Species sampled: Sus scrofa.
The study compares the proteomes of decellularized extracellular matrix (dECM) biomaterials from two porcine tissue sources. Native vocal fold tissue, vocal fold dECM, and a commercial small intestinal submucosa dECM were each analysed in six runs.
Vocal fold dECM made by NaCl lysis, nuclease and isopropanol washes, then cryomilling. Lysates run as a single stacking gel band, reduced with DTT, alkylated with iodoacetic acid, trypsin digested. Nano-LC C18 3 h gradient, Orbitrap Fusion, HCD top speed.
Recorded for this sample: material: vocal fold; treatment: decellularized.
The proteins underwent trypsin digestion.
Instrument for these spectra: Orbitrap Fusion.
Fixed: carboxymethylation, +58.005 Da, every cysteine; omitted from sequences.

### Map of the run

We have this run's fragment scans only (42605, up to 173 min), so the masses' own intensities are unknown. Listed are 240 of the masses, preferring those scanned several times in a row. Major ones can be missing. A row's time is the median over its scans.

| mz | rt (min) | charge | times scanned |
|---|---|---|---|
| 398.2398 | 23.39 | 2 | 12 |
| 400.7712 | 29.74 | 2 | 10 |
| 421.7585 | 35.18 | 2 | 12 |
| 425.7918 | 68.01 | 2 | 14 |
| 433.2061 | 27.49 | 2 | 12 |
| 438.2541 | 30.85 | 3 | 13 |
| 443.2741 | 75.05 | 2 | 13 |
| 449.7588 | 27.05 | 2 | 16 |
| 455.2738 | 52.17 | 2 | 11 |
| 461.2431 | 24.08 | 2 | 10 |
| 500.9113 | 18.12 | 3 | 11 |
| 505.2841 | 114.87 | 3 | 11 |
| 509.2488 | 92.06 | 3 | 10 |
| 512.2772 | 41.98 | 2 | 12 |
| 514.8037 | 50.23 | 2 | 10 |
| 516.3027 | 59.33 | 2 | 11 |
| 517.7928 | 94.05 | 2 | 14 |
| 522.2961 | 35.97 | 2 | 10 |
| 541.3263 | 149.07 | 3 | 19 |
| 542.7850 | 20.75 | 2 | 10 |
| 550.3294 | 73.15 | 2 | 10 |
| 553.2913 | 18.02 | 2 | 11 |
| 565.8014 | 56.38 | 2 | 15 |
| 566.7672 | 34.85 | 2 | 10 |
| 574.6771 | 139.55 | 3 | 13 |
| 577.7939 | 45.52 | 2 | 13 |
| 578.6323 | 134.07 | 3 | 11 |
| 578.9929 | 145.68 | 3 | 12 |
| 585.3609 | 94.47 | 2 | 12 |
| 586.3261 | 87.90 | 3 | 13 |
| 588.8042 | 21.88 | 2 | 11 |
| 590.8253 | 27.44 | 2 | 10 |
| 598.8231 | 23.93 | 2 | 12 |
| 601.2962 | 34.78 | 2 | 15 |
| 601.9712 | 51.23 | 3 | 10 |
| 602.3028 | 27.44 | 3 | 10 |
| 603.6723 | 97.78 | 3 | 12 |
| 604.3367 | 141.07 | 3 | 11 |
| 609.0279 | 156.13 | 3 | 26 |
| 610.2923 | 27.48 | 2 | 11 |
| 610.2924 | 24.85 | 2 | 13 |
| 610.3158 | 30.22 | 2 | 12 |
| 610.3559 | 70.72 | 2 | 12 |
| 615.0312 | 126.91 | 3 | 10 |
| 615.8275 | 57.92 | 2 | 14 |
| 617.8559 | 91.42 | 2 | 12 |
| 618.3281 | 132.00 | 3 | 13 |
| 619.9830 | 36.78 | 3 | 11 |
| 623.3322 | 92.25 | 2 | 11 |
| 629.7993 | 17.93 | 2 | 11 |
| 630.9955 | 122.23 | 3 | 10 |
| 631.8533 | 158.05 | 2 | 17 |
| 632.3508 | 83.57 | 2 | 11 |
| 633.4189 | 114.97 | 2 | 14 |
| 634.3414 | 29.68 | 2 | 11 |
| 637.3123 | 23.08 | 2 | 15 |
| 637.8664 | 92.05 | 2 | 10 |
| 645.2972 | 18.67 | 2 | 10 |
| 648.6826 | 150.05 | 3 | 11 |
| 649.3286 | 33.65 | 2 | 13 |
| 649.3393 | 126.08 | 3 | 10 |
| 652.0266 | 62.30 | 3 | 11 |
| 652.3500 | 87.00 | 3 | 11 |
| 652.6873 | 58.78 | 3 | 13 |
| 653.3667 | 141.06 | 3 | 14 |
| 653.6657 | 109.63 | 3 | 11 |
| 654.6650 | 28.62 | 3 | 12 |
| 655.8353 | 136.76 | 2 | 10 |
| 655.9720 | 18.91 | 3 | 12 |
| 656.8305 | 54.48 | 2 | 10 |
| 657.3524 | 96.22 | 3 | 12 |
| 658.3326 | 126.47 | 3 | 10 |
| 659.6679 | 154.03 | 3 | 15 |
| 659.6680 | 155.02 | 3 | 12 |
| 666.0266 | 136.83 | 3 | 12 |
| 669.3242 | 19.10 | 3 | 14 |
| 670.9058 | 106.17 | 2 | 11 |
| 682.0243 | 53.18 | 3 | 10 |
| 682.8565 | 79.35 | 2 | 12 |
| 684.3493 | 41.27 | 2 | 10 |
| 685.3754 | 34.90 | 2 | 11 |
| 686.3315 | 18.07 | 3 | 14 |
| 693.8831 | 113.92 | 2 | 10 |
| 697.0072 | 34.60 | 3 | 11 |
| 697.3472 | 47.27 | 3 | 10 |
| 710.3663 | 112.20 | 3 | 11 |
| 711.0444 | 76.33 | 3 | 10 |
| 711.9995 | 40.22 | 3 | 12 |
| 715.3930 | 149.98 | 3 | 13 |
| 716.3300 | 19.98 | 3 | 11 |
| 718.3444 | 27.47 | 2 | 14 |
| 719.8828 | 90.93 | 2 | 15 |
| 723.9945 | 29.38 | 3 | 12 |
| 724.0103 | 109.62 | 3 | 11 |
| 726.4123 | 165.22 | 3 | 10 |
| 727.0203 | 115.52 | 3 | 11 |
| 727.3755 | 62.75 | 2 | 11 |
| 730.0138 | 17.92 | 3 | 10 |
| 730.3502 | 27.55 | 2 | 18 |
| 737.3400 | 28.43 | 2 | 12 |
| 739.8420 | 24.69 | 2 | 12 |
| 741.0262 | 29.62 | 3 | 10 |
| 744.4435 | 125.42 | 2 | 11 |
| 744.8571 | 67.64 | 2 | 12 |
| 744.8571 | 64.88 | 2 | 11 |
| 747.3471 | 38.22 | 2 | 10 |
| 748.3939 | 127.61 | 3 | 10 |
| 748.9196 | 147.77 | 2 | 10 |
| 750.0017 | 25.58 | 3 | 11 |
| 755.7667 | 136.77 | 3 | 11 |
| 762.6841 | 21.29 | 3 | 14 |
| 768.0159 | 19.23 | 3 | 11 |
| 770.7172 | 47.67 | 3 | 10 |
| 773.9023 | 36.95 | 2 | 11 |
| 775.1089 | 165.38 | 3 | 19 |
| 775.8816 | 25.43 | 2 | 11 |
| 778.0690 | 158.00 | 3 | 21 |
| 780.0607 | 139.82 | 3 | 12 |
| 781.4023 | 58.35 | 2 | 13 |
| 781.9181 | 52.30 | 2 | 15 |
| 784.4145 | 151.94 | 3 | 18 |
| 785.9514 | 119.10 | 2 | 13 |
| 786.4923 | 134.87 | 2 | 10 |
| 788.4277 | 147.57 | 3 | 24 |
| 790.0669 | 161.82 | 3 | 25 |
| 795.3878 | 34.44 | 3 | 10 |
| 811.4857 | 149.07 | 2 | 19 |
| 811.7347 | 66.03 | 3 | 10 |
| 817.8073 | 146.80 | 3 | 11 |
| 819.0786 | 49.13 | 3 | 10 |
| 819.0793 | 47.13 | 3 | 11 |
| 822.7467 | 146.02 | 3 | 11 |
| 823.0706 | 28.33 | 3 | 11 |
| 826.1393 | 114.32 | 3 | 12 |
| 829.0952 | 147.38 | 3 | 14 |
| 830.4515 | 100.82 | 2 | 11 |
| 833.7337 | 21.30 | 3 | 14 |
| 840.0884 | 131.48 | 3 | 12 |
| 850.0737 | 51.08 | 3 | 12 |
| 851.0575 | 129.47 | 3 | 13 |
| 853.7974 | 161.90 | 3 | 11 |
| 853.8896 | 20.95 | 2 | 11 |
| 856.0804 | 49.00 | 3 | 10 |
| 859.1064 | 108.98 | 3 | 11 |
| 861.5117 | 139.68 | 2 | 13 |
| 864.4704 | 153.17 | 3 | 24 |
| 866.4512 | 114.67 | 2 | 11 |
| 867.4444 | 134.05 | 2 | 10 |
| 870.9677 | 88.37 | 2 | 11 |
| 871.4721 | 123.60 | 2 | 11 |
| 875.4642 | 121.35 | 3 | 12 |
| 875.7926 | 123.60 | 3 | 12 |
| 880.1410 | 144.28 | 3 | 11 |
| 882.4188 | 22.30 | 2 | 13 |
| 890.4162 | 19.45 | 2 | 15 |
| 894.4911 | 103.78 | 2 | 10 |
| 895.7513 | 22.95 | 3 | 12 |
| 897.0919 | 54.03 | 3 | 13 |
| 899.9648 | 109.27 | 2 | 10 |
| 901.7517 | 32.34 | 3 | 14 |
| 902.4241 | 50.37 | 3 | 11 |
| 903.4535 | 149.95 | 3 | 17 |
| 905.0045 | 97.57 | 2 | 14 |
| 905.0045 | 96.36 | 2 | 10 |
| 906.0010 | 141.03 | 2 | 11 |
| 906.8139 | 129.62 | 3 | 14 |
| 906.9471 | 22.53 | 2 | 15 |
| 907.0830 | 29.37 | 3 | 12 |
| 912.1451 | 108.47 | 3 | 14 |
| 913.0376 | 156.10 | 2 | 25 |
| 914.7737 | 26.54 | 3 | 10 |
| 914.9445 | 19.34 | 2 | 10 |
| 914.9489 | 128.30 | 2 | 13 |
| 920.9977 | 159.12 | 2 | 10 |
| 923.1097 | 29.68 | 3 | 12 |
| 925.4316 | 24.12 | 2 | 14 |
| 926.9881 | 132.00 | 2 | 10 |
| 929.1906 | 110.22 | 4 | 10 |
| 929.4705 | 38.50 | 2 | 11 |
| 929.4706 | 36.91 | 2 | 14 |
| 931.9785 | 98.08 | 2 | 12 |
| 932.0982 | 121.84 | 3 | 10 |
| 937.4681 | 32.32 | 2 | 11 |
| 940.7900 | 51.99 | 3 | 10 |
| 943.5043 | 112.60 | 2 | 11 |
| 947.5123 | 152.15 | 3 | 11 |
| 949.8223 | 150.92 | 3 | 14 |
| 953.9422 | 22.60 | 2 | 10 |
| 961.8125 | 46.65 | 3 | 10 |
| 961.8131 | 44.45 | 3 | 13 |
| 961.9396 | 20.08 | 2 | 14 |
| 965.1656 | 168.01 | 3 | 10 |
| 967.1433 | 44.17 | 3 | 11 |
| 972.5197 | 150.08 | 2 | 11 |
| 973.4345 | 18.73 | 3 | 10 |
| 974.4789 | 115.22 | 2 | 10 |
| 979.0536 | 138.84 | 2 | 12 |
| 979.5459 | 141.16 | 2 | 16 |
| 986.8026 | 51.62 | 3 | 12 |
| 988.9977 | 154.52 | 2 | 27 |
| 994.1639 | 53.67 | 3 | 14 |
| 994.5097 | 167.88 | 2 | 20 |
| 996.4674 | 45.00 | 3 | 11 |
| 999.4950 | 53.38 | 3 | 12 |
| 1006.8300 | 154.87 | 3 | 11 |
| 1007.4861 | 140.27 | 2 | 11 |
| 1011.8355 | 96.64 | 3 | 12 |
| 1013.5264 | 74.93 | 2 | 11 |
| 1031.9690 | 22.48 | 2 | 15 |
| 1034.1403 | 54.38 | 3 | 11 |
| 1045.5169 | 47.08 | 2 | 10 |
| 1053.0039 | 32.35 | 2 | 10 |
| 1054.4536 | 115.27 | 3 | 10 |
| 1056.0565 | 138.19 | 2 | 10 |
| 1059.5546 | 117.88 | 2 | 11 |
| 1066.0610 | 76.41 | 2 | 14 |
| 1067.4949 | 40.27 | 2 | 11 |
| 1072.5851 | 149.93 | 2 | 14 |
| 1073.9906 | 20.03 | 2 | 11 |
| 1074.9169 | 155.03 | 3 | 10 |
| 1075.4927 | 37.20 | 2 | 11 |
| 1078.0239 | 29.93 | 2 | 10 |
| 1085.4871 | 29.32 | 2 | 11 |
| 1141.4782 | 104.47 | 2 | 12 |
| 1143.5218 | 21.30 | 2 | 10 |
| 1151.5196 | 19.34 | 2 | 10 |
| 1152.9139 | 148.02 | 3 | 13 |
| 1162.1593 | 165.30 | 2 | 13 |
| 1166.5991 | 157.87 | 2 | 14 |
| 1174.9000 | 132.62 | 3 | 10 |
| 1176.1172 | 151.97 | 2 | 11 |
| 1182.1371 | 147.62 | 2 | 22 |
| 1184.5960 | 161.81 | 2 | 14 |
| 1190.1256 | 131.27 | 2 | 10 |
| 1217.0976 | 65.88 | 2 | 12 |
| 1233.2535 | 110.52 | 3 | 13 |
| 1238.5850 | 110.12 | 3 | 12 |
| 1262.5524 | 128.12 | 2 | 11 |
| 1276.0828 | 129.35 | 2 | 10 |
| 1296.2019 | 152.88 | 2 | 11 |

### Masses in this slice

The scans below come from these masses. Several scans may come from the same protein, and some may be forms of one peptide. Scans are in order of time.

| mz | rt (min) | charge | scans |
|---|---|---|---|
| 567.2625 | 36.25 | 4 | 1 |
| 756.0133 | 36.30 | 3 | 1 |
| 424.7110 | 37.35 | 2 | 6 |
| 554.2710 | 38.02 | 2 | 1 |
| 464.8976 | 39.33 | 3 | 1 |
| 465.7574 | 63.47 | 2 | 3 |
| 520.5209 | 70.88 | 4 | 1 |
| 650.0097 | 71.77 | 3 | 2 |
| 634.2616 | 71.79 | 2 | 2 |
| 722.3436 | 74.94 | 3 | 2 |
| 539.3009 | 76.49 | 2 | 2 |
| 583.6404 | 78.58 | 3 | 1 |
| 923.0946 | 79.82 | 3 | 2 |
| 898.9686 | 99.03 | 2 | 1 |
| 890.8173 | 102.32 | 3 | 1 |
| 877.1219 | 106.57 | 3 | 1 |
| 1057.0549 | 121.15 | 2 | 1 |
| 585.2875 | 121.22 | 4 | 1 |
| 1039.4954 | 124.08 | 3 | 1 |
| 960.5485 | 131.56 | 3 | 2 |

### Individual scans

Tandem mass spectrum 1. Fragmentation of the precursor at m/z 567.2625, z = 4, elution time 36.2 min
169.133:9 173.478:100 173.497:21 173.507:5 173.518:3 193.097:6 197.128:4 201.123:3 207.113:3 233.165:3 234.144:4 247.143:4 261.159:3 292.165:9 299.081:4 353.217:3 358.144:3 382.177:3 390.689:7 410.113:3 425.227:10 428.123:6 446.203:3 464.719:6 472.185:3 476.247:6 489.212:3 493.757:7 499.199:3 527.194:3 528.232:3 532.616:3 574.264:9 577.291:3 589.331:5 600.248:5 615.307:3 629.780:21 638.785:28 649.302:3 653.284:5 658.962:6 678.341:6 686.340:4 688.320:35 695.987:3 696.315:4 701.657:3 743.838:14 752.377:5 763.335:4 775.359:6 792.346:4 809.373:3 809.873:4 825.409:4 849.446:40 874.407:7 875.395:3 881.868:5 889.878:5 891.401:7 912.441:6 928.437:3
Top candidate: YKPVCNQVECHPYLNQSK
Conf.: confident
Source protein: Aldo-keto reductase (AKR1C8, Q2TJA5)
Matched peaks:
* 234.144 = y2+
* 476.247 = y4+
* 589.331 = y5+
* 849.446 = y7+
* 425.227 = y7++
* 493.757 = y8++
* 574.264 = y9++
* 638.785 = y10++
* 688.320 = y11++
* 809.373 = y13++
* 889.878 = y14++
* 658.962 = y16+++
* 701.657 = y17+++
* 292.165 = b2+
* 649.302 = b5+
* 382.177 = b6++
* 891.401 = b7+
* 446.203 = b7++
* 629.780 = y10-H2O++
* 743.838 = y12-NH3++
* 169.133 = int PV-CO
* 197.128 = int PV
* 299.081 = int CH
* 358.144 = int PVC
* 410.113 = int ECH-H2O
* 428.123 = int ECH
* 472.185 = int PVCN
* 527.194 = int VECH
* 600.248 = int PVCNQ
* 809.873 = y13++ iso1

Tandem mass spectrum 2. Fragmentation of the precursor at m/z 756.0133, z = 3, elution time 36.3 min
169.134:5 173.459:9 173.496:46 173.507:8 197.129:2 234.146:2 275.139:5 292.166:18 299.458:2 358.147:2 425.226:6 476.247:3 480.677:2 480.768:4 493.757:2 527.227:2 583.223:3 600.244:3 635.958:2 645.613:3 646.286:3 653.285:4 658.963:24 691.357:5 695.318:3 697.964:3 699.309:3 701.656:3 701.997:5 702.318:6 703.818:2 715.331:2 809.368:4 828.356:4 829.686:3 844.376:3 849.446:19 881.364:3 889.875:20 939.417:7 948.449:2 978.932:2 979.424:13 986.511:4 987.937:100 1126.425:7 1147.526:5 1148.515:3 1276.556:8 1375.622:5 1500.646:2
The same neutral mass as scan 1, at another charge and at about the same time. Shared peaks include that scan's y4+, y7+, y7++, y8++, y13++, y14++, y16+++ and y17+++.
Top candidate: YKPVCNQVECHPYLNQSK
Conf.: confident
Source protein: Aldo-keto reductase (AKR1C8, Q2TJA5)
Matched peaks:
* 234.146 = y2+
* 476.247 = y4+
* 849.446 = y7+
* 425.226 = y7++
* 986.511 = y8+
* 493.757 = y8++
* 1147.526 = y9+
* 1276.556 = y10+
* 1375.622 = y11+
* 809.368 = y13++
* 889.875 = y14++
* 939.417 = y15++
* 987.937 = y16++
* 658.963 = y16+++
* 701.656 = y17+++
* 292.166 = b2+
* 881.364 = y14-NH3++
* 978.932 = y16-H2O++
* 979.424 = y16-NH3++
* 275.139 = b2-NH3+
* 169.134 = int PV-CO
* 197.129 = int PV
* 600.244 = int PVCNQ
* 699.309 = int PVCNQV
* 701.997 = y17+++ iso1

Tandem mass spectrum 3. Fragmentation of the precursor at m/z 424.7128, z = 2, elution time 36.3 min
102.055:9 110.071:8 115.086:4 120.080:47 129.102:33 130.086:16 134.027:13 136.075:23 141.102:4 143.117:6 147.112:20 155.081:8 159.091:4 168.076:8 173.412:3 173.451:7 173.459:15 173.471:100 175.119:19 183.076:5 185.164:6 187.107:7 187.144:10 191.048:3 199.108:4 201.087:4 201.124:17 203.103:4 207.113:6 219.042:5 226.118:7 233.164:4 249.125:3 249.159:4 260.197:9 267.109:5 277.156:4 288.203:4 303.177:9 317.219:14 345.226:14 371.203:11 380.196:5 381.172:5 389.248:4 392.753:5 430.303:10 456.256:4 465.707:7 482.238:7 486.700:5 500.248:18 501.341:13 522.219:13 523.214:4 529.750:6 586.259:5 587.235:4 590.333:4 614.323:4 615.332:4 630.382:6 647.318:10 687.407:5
Top candidate: CGEALGLK
Conf.: confident
Source protein: General transcription factor II-I (A0A8D0HYJ6)
Matched peaks:
* 147.112 = y1+
* 260.197 = y2+
* 317.219 = y3+
* 430.303 = y4+
* 501.341 = y5+
* 630.382 = y6+
* 687.407 = y7+
* 219.042 = b2+
* 129.102 = y1-H2O+
* 130.086 = y1-NH3+
* 134.027 = a1+
* 191.048 = a2+
* 102.055 = Imm-E

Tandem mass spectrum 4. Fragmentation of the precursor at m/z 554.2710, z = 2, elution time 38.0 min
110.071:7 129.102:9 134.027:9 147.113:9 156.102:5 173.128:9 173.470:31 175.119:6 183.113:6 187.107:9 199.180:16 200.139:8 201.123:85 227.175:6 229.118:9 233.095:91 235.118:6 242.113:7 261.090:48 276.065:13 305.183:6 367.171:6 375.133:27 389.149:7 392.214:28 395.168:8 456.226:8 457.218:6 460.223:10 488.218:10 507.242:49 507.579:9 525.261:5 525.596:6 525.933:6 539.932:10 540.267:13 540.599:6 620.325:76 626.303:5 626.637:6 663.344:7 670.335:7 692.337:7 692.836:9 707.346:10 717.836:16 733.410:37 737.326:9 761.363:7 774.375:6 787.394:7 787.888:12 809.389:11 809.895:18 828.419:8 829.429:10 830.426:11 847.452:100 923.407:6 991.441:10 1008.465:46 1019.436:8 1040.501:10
Top candidate: VCNLIDSGTK
Conf.: confident
Source protein: Methylmalonate-semialdehyde/malonate-semialdehyde dehydrogenase [acylating], mitochondrial (ALDH6A1, A0A8D1DYX8)
Matched peaks:
* 147.113 = y1+
* 305.183 = y3+
* 392.214 = y4+
* 507.242 = y5+
* 620.325 = y6+
* 733.410 = y7+
* 847.452 = y8+
* 1008.465 = y9+
* 261.090 = b2+
* 375.133 = b3+
* 488.218 = b4+
* 129.102 = y1-H2O+
* 830.426 = y8-NH3+
* 991.441 = y9-NH3+
* 233.095 = a2+
* 460.223 = a4+
* 199.180 = int LI-CO
* 201.123 = int ID-CO
* 227.175 = int LI
* 229.118 = int ID
* 276.065 = int CN
* 389.149 = int CNL

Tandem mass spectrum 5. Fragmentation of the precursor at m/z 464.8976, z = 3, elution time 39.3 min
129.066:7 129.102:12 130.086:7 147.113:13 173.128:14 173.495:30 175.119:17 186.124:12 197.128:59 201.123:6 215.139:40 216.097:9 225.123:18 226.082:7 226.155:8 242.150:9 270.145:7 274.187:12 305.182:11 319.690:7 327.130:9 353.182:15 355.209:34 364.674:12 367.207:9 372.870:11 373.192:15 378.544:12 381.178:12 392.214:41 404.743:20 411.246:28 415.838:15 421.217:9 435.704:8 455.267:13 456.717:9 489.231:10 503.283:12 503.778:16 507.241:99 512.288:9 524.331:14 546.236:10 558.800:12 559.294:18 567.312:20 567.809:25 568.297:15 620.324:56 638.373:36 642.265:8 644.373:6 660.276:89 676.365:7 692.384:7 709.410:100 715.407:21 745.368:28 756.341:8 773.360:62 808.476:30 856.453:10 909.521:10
Compared with scan 4, the neutral mass is about 285.14 Da heavier. Recurring here: scan 4's y1+, y3+, y4+, y5+ and y6+. Moved by the same mass: that scan's b2+ to 546.236 (b4+ here), b3+ to 660.276 (b5+ here), b4+ to 773.360 (b6+ here).
Top candidate: ERVCNLIDSGTK
Conf.: confident
Source protein: Methylmalonate-semialdehyde/malonate-semialdehyde dehydrogenase [acylating], mitochondrial (ALDH6A1, A0A8D1DYX8)
Matched peaks:
* 147.113 = y1+
* 305.182 = y3+
* 392.214 = y4+
* 507.241 = y5+
* 620.324 = y6+
* 367.207 = y7++
* 546.236 = b4+
* 660.276 = b5+
* 773.360 = b6+
* 129.102 = y1-H2O+
* 130.086 = y1-NH3+
* 489.231 = y5-H2O+
* 642.265 = b5-H2O+
* 756.341 = b6-NH3+
* 745.368 = a6+
Apparently also in the isolation window: ELQNTVANLHVR (3+, m/z 465.26): y1+ 175.119, y2+ 274.187, y3+ 411.246, y4+ 524.331, y5+ 638.373, y6+ 709.410, y7+ 808.476, y8+ 909.521

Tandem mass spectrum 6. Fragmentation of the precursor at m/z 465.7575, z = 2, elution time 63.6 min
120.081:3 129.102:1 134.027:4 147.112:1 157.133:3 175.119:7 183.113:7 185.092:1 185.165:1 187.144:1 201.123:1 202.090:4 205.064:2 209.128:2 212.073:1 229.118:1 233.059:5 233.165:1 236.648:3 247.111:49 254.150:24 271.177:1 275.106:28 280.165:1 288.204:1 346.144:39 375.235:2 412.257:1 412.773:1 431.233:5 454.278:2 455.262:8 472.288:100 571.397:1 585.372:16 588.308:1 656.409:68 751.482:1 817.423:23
Top candidate: LCAIPSLR
Conf.: confident
Source protein: Albumin (ALB, P08835)
Matched peaks:
* 175.119 = y1+
* 288.204 = y2+
* 375.235 = y3+
* 472.288 = y4+
* 236.648 = y4++
* 585.372 = y5+
* 656.409 = y6+
* 817.423 = y7+
* 275.106 = b2+
* 346.144 = b3+
* 271.177 = y2-NH3+
* 454.278 = y4-H2O+
* 455.262 = y4-NH3+
* 247.111 = a2+
* 183.113 = int SL-H2O
* 185.092 = int PS
* 201.123 = int SL
* 205.064 = int CA-CO
* 233.059 = int CA

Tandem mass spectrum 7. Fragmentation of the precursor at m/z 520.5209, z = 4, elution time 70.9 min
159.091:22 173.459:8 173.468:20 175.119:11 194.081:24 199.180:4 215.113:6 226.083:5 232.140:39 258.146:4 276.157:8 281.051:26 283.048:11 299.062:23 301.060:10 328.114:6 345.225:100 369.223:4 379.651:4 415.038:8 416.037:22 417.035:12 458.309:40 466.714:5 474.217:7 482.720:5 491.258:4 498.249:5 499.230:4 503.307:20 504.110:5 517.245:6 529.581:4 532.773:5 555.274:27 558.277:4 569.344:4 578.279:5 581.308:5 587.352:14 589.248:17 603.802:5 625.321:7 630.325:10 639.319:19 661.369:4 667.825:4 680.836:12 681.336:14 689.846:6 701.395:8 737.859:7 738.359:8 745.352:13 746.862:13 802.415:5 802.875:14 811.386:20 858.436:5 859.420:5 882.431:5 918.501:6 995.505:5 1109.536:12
Top candidate: SDKWIDIHNPATNELIGR
Conf.: confident
Source protein: Methylmalonate-semialdehyde/malonate-semialdehyde dehydrogenase [acylating], mitochondrial (ALDH6A1, A0A8D1DYX8)
Matched peaks:
* 175.119 = y1+
* 232.140 = y2+
* 345.225 = y3+
* 458.309 = y4+
* 587.352 = y5+
* 701.395 = y6+
* 517.245 = b4+
* 630.325 = b5+
* 745.352 = b6+
* 858.436 = b7+
* 995.505 = b8+
* 498.249 = b8++
* 1109.536 = b9+
* 555.274 = b9++
* 603.802 = b10++
* 639.319 = b11++
* 689.846 = b12++
* 746.862 = b13++
* 811.386 = b14++
* 215.113 = y2-NH3+
* 569.344 = y5-H2O+
* 499.230 = b4-H2O+
* 680.836 = b12-H2O++
* 681.336 = b12-NH3++
* 737.859 = b13-H2O++
* 738.359 = b13-NH3++
* 802.875 = b14-NH3++
* 859.420 = b15-NH3++
* 159.091 = Imm-W

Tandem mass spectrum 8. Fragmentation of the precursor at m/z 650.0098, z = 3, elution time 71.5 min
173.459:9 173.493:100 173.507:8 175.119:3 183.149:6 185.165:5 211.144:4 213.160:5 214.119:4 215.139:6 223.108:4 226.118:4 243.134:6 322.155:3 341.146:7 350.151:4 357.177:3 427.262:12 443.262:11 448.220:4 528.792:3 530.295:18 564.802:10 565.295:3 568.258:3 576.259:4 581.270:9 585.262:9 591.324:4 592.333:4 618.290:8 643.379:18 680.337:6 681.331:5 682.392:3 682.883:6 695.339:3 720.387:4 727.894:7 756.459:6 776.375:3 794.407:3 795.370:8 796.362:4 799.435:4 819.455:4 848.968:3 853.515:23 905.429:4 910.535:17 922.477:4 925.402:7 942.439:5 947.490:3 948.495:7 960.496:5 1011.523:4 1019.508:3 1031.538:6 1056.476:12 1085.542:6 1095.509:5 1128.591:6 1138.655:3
Top candidate: VNAGDQPGADLGPLISPQAK
Conf.: confident
Source protein: Methylmalonate-semialdehyde/malonate-semialdehyde dehydrogenase [acylating], mitochondrial (ALDH6A1, A0A8D1DYX8)
Matched peaks:
* 443.262 = y4+
* 530.295 = y5+
* 643.379 = y6+
* 756.459 = y7+
* 853.515 = y8+
* 427.262 = y8++
* 910.535 = y9+
* 1138.655 = y11+
* 214.119 = b2+
* 585.262 = b6+
* 925.402 = b10+
* 1095.509 = b12+
* 226.118 = int PGA
* 341.146 = int DQP
* 357.177 = int GADL

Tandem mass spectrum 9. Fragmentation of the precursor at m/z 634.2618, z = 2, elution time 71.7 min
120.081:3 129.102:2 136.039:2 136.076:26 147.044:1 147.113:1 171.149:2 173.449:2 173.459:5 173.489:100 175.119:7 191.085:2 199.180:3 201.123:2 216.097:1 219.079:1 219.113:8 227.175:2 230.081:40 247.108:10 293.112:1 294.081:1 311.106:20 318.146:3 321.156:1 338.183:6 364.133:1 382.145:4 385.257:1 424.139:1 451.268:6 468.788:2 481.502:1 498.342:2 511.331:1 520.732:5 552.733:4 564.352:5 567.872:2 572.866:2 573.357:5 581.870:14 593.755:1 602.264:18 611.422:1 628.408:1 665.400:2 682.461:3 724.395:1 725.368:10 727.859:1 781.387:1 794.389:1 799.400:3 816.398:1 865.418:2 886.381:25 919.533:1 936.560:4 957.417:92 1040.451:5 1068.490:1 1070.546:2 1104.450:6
Top candidate: YM[+15.9949]ACCLLYR
Conf.: confident
Source protein: Tubulin alpha-1B chain (TUBA1B, Q2XVP4) (or a close relative)
Matched peaks:
* 175.119 = y1+
* 338.183 = y2+
* 451.268 = y3+
* 564.352 = y4+
* 725.368 = y5+
* 886.381 = y6+
* 957.417 = y7+
* 1104.450 = y8+
* 552.733 = y8++
* 311.106 = b2+
* 382.145 = b3+
* 321.156 = y2-NH3+
* 1040.451 = y8-CH4SO+
* 520.732 = y8-CH4SO++
* 247.108 = b2-CH4SO+
* 318.146 = b3-CH4SO+
* 364.133 = b3-H2O+
* 602.264 = precursor-CH4SO++
* 191.085 = int M[+15.9949]A-CO
* 199.180 = int LL-CO
* 219.079 = int M[+15.9949]A
* 227.175 = int LL
* 136.076 = Imm-Y

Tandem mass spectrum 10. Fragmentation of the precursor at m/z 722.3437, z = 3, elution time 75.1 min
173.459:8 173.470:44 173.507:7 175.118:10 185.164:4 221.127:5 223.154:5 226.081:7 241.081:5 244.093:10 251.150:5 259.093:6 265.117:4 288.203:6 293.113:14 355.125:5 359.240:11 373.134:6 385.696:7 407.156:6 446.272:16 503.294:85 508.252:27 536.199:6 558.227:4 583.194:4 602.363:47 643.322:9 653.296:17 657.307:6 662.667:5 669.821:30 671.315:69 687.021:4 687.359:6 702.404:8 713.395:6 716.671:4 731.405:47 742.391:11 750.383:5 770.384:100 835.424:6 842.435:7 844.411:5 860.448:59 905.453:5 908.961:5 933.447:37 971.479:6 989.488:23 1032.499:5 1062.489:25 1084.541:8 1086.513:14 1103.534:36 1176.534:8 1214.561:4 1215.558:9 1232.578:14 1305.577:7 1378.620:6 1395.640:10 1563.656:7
Top candidate: HIDAAYVYENEEEVGSALR
Conf.: confident
Source protein: Aldo-keto reductase (AKR1C8, Q2TJA5)
Matched peaks:
* 175.118 = y1+
* 288.203 = y2+
* 359.240 = y3+
* 446.272 = y4+
* 503.294 = y5+
* 602.363 = y6+
* 731.405 = y7+
* 860.448 = y8+
* 989.488 = y9+
* 1103.534 = y10+
* 1232.578 = y11+
* 1395.640 = y12+
* 251.150 = b2+
* 508.252 = b5+
* 671.315 = b6+
* 770.384 = b7+
* 385.696 = b7++
* 933.447 = b8+
* 1062.489 = b9+
* 1176.534 = b10+
* 1305.577 = b11+
* 653.296 = b11++
* 1563.656 = b13+
* 713.395 = y7-H2O+
* 842.435 = y8-H2O+
* 971.479 = y9-H2O+
* 1086.513 = y10-NH3+
* 1214.561 = y11-H2O+
* 1215.558 = y11-NH3+
* 1378.620 = y12-NH3+
* 223.154 = a2+
* 643.322 = a6+
* 742.391 = a7+
* 905.453 = a8+
* 716.671 = precursor-NH3+++
* 226.081 = int EN-H2O
* 241.081 = int EE-H2O
* 244.093 = int EN
* 259.093 = int EE
* 265.117 = int YE-CO
* 293.113 = int YE
* 355.125 = int ENE-H2O
* 373.134 = int ENE
* 407.156 = int YEN
* 536.199 = int YENE

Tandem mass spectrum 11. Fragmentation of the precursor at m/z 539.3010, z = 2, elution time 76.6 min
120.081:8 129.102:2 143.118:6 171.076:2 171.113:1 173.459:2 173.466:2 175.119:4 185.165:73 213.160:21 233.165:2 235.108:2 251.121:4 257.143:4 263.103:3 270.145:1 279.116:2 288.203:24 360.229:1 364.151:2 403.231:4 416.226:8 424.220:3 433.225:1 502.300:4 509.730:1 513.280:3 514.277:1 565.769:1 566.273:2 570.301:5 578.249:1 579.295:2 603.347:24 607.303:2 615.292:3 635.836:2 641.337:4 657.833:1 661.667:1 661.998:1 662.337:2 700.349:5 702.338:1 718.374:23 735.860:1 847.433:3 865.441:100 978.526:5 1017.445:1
Top candidate: VIFDTVDLR
Conf.: confident
Source protein: Aldo-keto reductase (AKR1C8, Q2TJA5)
Matched peaks:
* 175.119 = y1+
* 288.203 = y2+
* 403.231 = y3+
* 502.300 = y4+
* 603.347 = y5+
* 718.374 = y6+
* 865.441 = y7+
* 433.225 = y7++
* 978.526 = y8+
* 213.160 = b2+
* 360.229 = b3+
* 847.433 = y7-H2O+
* 424.220 = y7-H2O++
* 185.165 = a2+
* 235.108 = int FD-CO
* 263.103 = int FD
* 364.151 = int FDT
* 120.081 = Imm-F

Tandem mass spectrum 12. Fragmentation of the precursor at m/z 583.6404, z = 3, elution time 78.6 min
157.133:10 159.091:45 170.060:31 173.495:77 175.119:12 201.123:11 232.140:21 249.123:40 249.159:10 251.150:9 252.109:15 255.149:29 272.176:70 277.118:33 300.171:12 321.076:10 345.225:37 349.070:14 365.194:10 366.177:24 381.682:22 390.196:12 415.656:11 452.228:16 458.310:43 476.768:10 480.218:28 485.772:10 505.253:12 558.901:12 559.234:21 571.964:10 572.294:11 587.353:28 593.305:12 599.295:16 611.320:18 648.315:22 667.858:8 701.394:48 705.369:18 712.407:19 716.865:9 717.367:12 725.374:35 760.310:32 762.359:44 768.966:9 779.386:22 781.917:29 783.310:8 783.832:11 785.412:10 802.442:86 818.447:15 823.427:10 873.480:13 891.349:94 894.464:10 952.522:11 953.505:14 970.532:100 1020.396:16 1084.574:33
Against scan 7, the neutral mass is about 330.16 Da lighter. Shared peaks include scan 7's y1+, y2+, y3+, y4+, y5+ and y6+. Shifted by that mass, divided by the ion's charge: scan 7's b5+ to 300.171 (b2+ here), b9+ to 779.386 (b6+ here), b9++ to 390.196 (b6++ here).
Top candidate: WIDIHNPATNELIGR
Conf.: confident
Source protein: Methylmalonate-semialdehyde/malonate-semialdehyde dehydrogenase [acylating], mitochondrial (ALDH6A1, A0A8D1DYX8)
Matched peaks:
* 175.119 = y1+
* 232.140 = y2+
* 345.225 = y3+
* 458.310 = y4+
* 587.353 = y5+
* 701.394 = y6+
* 802.442 = y7+
* 873.480 = y8+
* 970.532 = y9+
* 485.772 = y9++
* 1084.574 = y10+
* 611.320 = y11++
* 667.858 = y12++
* 725.374 = y13++
* 781.917 = y14++
* 300.171 = b2+
* 779.386 = b6+
* 390.196 = b6++
* 785.412 = y7-NH3+
* 952.522 = y9-H2O+
* 953.505 = y9-NH3+
* 476.768 = y9-H2O++
* 716.865 = y13-NH3++
* 762.359 = b6-NH3+
* 381.682 = b6-NH3++
* 272.176 = a2+
* 251.150 = int IH
* 252.109 = int HN
* 365.194 = int IHN
* 366.177 = int DIH
* 480.218 = int DIHN
* 159.091 = Imm-W
* 717.367 = y13-NH3++ iso1

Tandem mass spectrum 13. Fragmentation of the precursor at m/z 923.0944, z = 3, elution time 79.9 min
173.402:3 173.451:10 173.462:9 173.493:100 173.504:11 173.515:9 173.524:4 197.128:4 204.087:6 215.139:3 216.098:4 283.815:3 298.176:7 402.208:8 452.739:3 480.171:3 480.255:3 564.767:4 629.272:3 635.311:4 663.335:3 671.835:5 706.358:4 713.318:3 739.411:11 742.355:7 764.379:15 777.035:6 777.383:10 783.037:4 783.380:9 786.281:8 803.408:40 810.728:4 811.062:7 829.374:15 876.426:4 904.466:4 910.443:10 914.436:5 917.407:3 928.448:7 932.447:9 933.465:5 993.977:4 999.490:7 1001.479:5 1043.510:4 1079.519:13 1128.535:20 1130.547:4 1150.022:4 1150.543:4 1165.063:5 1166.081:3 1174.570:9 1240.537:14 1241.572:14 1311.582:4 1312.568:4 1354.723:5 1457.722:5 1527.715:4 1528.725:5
Top candidate: AYHEQLSVAEITNACFEPANQM[+15.9949]VK
Conf.: confident
Source protein: Tubulin alpha-1B chain (TUBA1B, Q2XVP4) (or a close relative)
Matched peaks:
* 635.311 = y5+
* 706.358 = y6+
* 803.408 = y7+
* 402.208 = y7++
* 932.447 = y8+
* 1079.519 = y9+
* 1240.537 = y10+
* 1311.582 = y11+
* 713.318 = y12++
* 629.272 = b5+
* 742.355 = b6+
* 829.374 = b7+
* 928.448 = b8+
* 999.490 = b9+
* 1128.535 = b10+
* 564.767 = b10++
* 671.835 = b12++
* 1527.715 = b14+
* 764.379 = b14++
* 739.411 = y7-CH4SO+
* 914.436 = y8-H2O+
* 910.443 = b8-H2O+
* 663.335 = b12-NH3++
* 917.407 = precursor-NH3+++
* 1528.725 = b14+ iso1

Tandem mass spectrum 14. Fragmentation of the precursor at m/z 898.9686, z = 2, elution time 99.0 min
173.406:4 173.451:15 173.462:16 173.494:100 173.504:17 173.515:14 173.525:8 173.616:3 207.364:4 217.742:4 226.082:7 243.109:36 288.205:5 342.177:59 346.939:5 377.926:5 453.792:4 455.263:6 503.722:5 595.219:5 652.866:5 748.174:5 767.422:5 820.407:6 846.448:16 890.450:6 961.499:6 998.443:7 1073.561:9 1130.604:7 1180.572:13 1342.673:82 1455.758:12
Top candidate: NQVIPDLQAAGWSELR
Conf.: fairly confident
Source protein: 4a-hydroxytetrahydrobiopterin dehydratase (A0A8D1VG16)
Matched peaks:
* 288.205 = y2+
* 1130.604 = y10+
* 1342.673 = y12+
* 1455.758 = y13+
* 243.109 = b2+
* 342.177 = b3+
* 455.263 = b4+
* 226.082 = b2-NH3+
* 961.499 = b9-H2O+
* 890.450 = precursor-NH3++

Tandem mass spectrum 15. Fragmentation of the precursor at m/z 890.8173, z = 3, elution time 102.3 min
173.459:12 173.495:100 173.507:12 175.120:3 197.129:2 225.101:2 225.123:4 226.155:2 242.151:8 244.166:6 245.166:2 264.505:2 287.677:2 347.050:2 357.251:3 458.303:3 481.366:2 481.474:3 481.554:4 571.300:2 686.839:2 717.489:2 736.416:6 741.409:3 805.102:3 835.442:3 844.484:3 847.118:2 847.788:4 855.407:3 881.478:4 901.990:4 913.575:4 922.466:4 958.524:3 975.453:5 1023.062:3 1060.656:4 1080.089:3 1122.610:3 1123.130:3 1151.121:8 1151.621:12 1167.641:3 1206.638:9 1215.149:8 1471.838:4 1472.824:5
Top candidate: IQQGSLEIDKSPEGQFTQLLTLPK
Conf.: fairly confident
Source protein: Phosphatidate cytidylyltransferase, mitochondrial (TAMM41, A0A4X1UIR3)
Matched peaks:
* 244.166 = y2+
* 357.251 = y3+
* 458.303 = y4+
* 913.575 = y8+
* 1060.656 = y9+
* 1471.838 = y13+
* 736.416 = y13++
* 1122.610 = y20++
* 1151.121 = y21++
* 1215.149 = y22++
* 242.151 = b2+
* 226.155 = y2-H2O+
* 1206.638 = y22-NH3++
* 225.123 = b2-NH3+
* 1151.621 = y21++ iso1

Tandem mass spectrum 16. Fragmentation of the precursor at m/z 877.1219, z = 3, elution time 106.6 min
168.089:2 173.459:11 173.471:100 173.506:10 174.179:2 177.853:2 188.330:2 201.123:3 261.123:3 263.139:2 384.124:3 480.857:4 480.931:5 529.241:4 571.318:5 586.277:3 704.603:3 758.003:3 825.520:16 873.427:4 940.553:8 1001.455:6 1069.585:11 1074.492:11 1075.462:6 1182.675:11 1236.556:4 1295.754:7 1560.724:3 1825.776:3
Top candidate: NSKWVEESNPYLLEDPVLNAIAK
Conf.: fairly confident
Source protein: Aldo-keto reductase (AKR1C8, Q2TJA5)
Matched peaks:
* 825.520 = y8+
* 940.553 = y9+
* 1069.585 = y10+
* 1182.675 = y11+
* 1295.754 = y12+
* 873.427 = b7+
* 1074.492 = b9+
* 586.277 = b10++
* 201.123 = y2-NH3+
* 529.241 = b9-NH3++

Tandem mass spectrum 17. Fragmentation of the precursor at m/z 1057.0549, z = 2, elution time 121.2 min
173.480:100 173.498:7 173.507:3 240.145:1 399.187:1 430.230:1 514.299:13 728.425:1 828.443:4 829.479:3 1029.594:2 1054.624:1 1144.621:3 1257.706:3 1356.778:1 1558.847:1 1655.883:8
Top candidate: LEGSAPSDVLDSLTTIPELR
Conf.: fairly confident
Source protein: PH domain-containing protein (A0A8D1EYF9)
Matched peaks:
* 514.299 = y4+
* 728.425 = y6+
* 829.479 = y7+
* 1029.594 = y9+
* 1144.621 = y10+
* 1257.706 = y11+
* 1356.778 = y12+
* 1558.847 = y14+
* 1655.883 = y15+
* 828.443 = y15++
* 399.187 = int PSDV

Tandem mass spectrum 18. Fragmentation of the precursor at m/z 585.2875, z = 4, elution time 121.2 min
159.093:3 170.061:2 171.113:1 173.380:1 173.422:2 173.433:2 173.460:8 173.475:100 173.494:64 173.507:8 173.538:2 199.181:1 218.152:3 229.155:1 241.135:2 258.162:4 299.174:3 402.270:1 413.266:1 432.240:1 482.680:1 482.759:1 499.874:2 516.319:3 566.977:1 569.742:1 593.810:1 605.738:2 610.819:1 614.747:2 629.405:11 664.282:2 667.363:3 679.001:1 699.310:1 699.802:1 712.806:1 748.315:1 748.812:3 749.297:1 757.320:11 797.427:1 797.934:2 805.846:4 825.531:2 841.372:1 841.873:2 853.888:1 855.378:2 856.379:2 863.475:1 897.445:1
Top candidate: WVEESNPYLLEDPVLNAIAK, carrying a calcium ion in place of two protons (+37.947 Da) at an undetermined site
Conf.: tentative
Source protein: Aldo-keto reductase (AKR1C8, Q2TJA5), if the peptide is right
Matched peaks:
* 218.152 = y2+
* 402.270 = y4+
* 516.319 = y5+
* 629.405 = y6+
* 825.531 = y8+
* 413.266 = y8++
* 610.819 = y11++
* 667.363 = y12++
* 797.427 = y14++
* 258.162 = a2+
* 159.093 = Imm-W
* 797.934 = y14++ iso1

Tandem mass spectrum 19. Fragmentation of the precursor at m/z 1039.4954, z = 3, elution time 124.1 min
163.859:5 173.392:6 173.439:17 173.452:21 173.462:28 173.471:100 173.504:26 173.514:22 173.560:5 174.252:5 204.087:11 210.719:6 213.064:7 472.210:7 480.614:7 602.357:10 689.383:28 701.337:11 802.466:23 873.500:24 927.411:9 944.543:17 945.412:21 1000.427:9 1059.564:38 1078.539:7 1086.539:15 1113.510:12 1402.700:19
Top candidate: LSQSGEVDEPASTDQGLDDLDAALSNLEVK
Conf.: fairly confident
Source protein: PH domain-containing protein (A0A8D1EYF9)
Matched peaks:
* 602.357 = y5+
* 689.383 = y6+
* 802.466 = y7+
* 873.500 = y8+
* 944.543 = y9+
* 1059.564 = y10+
* 1402.700 = y13+
* 1086.539 = y21++
* 701.337 = b7+
* 945.412 = b9+
* 1113.510 = b11+
* 927.411 = b9-H2O+

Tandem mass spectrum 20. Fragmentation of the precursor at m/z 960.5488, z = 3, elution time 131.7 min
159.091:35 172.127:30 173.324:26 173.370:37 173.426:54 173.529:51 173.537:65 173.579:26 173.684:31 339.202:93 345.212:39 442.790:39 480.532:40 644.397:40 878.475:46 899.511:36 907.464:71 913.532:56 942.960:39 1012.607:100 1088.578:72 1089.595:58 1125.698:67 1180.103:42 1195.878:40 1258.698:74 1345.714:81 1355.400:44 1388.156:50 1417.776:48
Top candidate: ILLSQTTGVVIPLQASGLEDISLVSTPK
Conf.: fairly confident
Source protein: Nucleoprotein TPR (TPR, A0A4X1TT55)
Matched peaks:
* 345.212 = y3+
* 644.397 = y6+
* 1088.578 = y10+
* 1258.698 = y12+
* 1345.714 = y13+
* 913.532 = b9+
* 1012.607 = b10+
* 1125.698 = b11+
* 339.202 = int PLQ

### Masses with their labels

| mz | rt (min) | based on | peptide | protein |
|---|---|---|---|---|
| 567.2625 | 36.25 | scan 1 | YKPVCNQVECHPYLNQSK | AKR1C8 |
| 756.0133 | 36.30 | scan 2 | YKPVCNQVECHPYLNQSK | AKR1C8 |
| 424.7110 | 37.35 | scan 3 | CGEALGLK | General transcription factor II-I (A0A8D0HYJ6) |
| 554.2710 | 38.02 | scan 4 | VCNLIDSGTK | ALDH6A1 |
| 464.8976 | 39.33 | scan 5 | ERVCNLIDSGTK | ALDH6A1 |
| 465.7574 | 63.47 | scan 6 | LCAIPSLR | ALB |
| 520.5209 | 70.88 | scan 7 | SDKWIDIHNPATNELIGR | ALDH6A1 |
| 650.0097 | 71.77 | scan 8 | VNAGDQPGADLGPLISPQAK | ALDH6A1 |
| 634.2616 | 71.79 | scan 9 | YM[+15.9949]ACCLLYR | TUBA1B (or a close relative) |
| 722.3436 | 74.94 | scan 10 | HIDAAYVYENEEEVGSALR | AKR1C8 |
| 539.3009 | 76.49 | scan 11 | VIFDTVDLR | AKR1C8 |
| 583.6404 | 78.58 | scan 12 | WIDIHNPATNELIGR | ALDH6A1 |
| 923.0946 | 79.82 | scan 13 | AYHEQLSVAEITNACFEPANQM[+15.9949]VK | TUBA1B (or a close relative) |
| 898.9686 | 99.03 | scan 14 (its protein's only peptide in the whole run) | NQVIPDLQAAGWSELR | 4a-hydroxytetrahydrobiopterin dehydratase (A0A8D1VG16) (rests on one peptide) |
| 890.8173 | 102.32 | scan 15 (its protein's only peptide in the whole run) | IQQGSLEIDKSPEGQFTQLLTLPK | TAMM41 (rests on one peptide) |
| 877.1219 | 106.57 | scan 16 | NSKWVEESNPYLLEDPVLNAIAK | AKR1C8 |
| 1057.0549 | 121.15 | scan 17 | LEGSAPSDVLDSLTTIPELR | PH domain-containing protein (A0A8D1EYF9) |
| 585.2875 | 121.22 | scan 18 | WVEESNPYLLEDPVLNAIAK with a calcium ion in place of two protons (+37.947 Da); the site is not settled (only a guess) | AKR1C8, if the peptide is right |
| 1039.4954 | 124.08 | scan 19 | LSQSGEVDEPASTDQGLDDLDAALSNLEVK | PH domain-containing protein (A0A8D1EYF9) |
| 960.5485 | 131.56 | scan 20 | ILLSQTTGVVIPLQASGLEDISLVSTPK | TPR |

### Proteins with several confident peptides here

- Scans 1, 2, 10, 11 and 16: 4 peptides of Aldo-keto reductase (AKR1C8, Q2TJA5). These scans cover residues 47-65, 136-144, 183-200 and 223-245 of its 322 residues. Scan 18 may belong here too.
- Scans 4, 5, 7, 8 and 12: 5 peptides of Methylmalonate-semialdehyde/malonate-semialdehyde dehydrogenase [acylating], mitochondrial (ALDH6A1, A0A8D1DYX8). These scans cover residues 52-69 and 344-375 of its 534 residues.
- Scans 9 and 13: 2 peptides of Tubulin alpha-1B chain (TUBA1B, Q2XVP4). These scans cover residues 281-304 and 312-320 of its 451 residues. Each could also come from a close relative.
- Scans 17 and 19: 2 peptides of PH domain-containing protein (A0A8D1EYF9). These scans cover residues 304-353 of its 708 residues.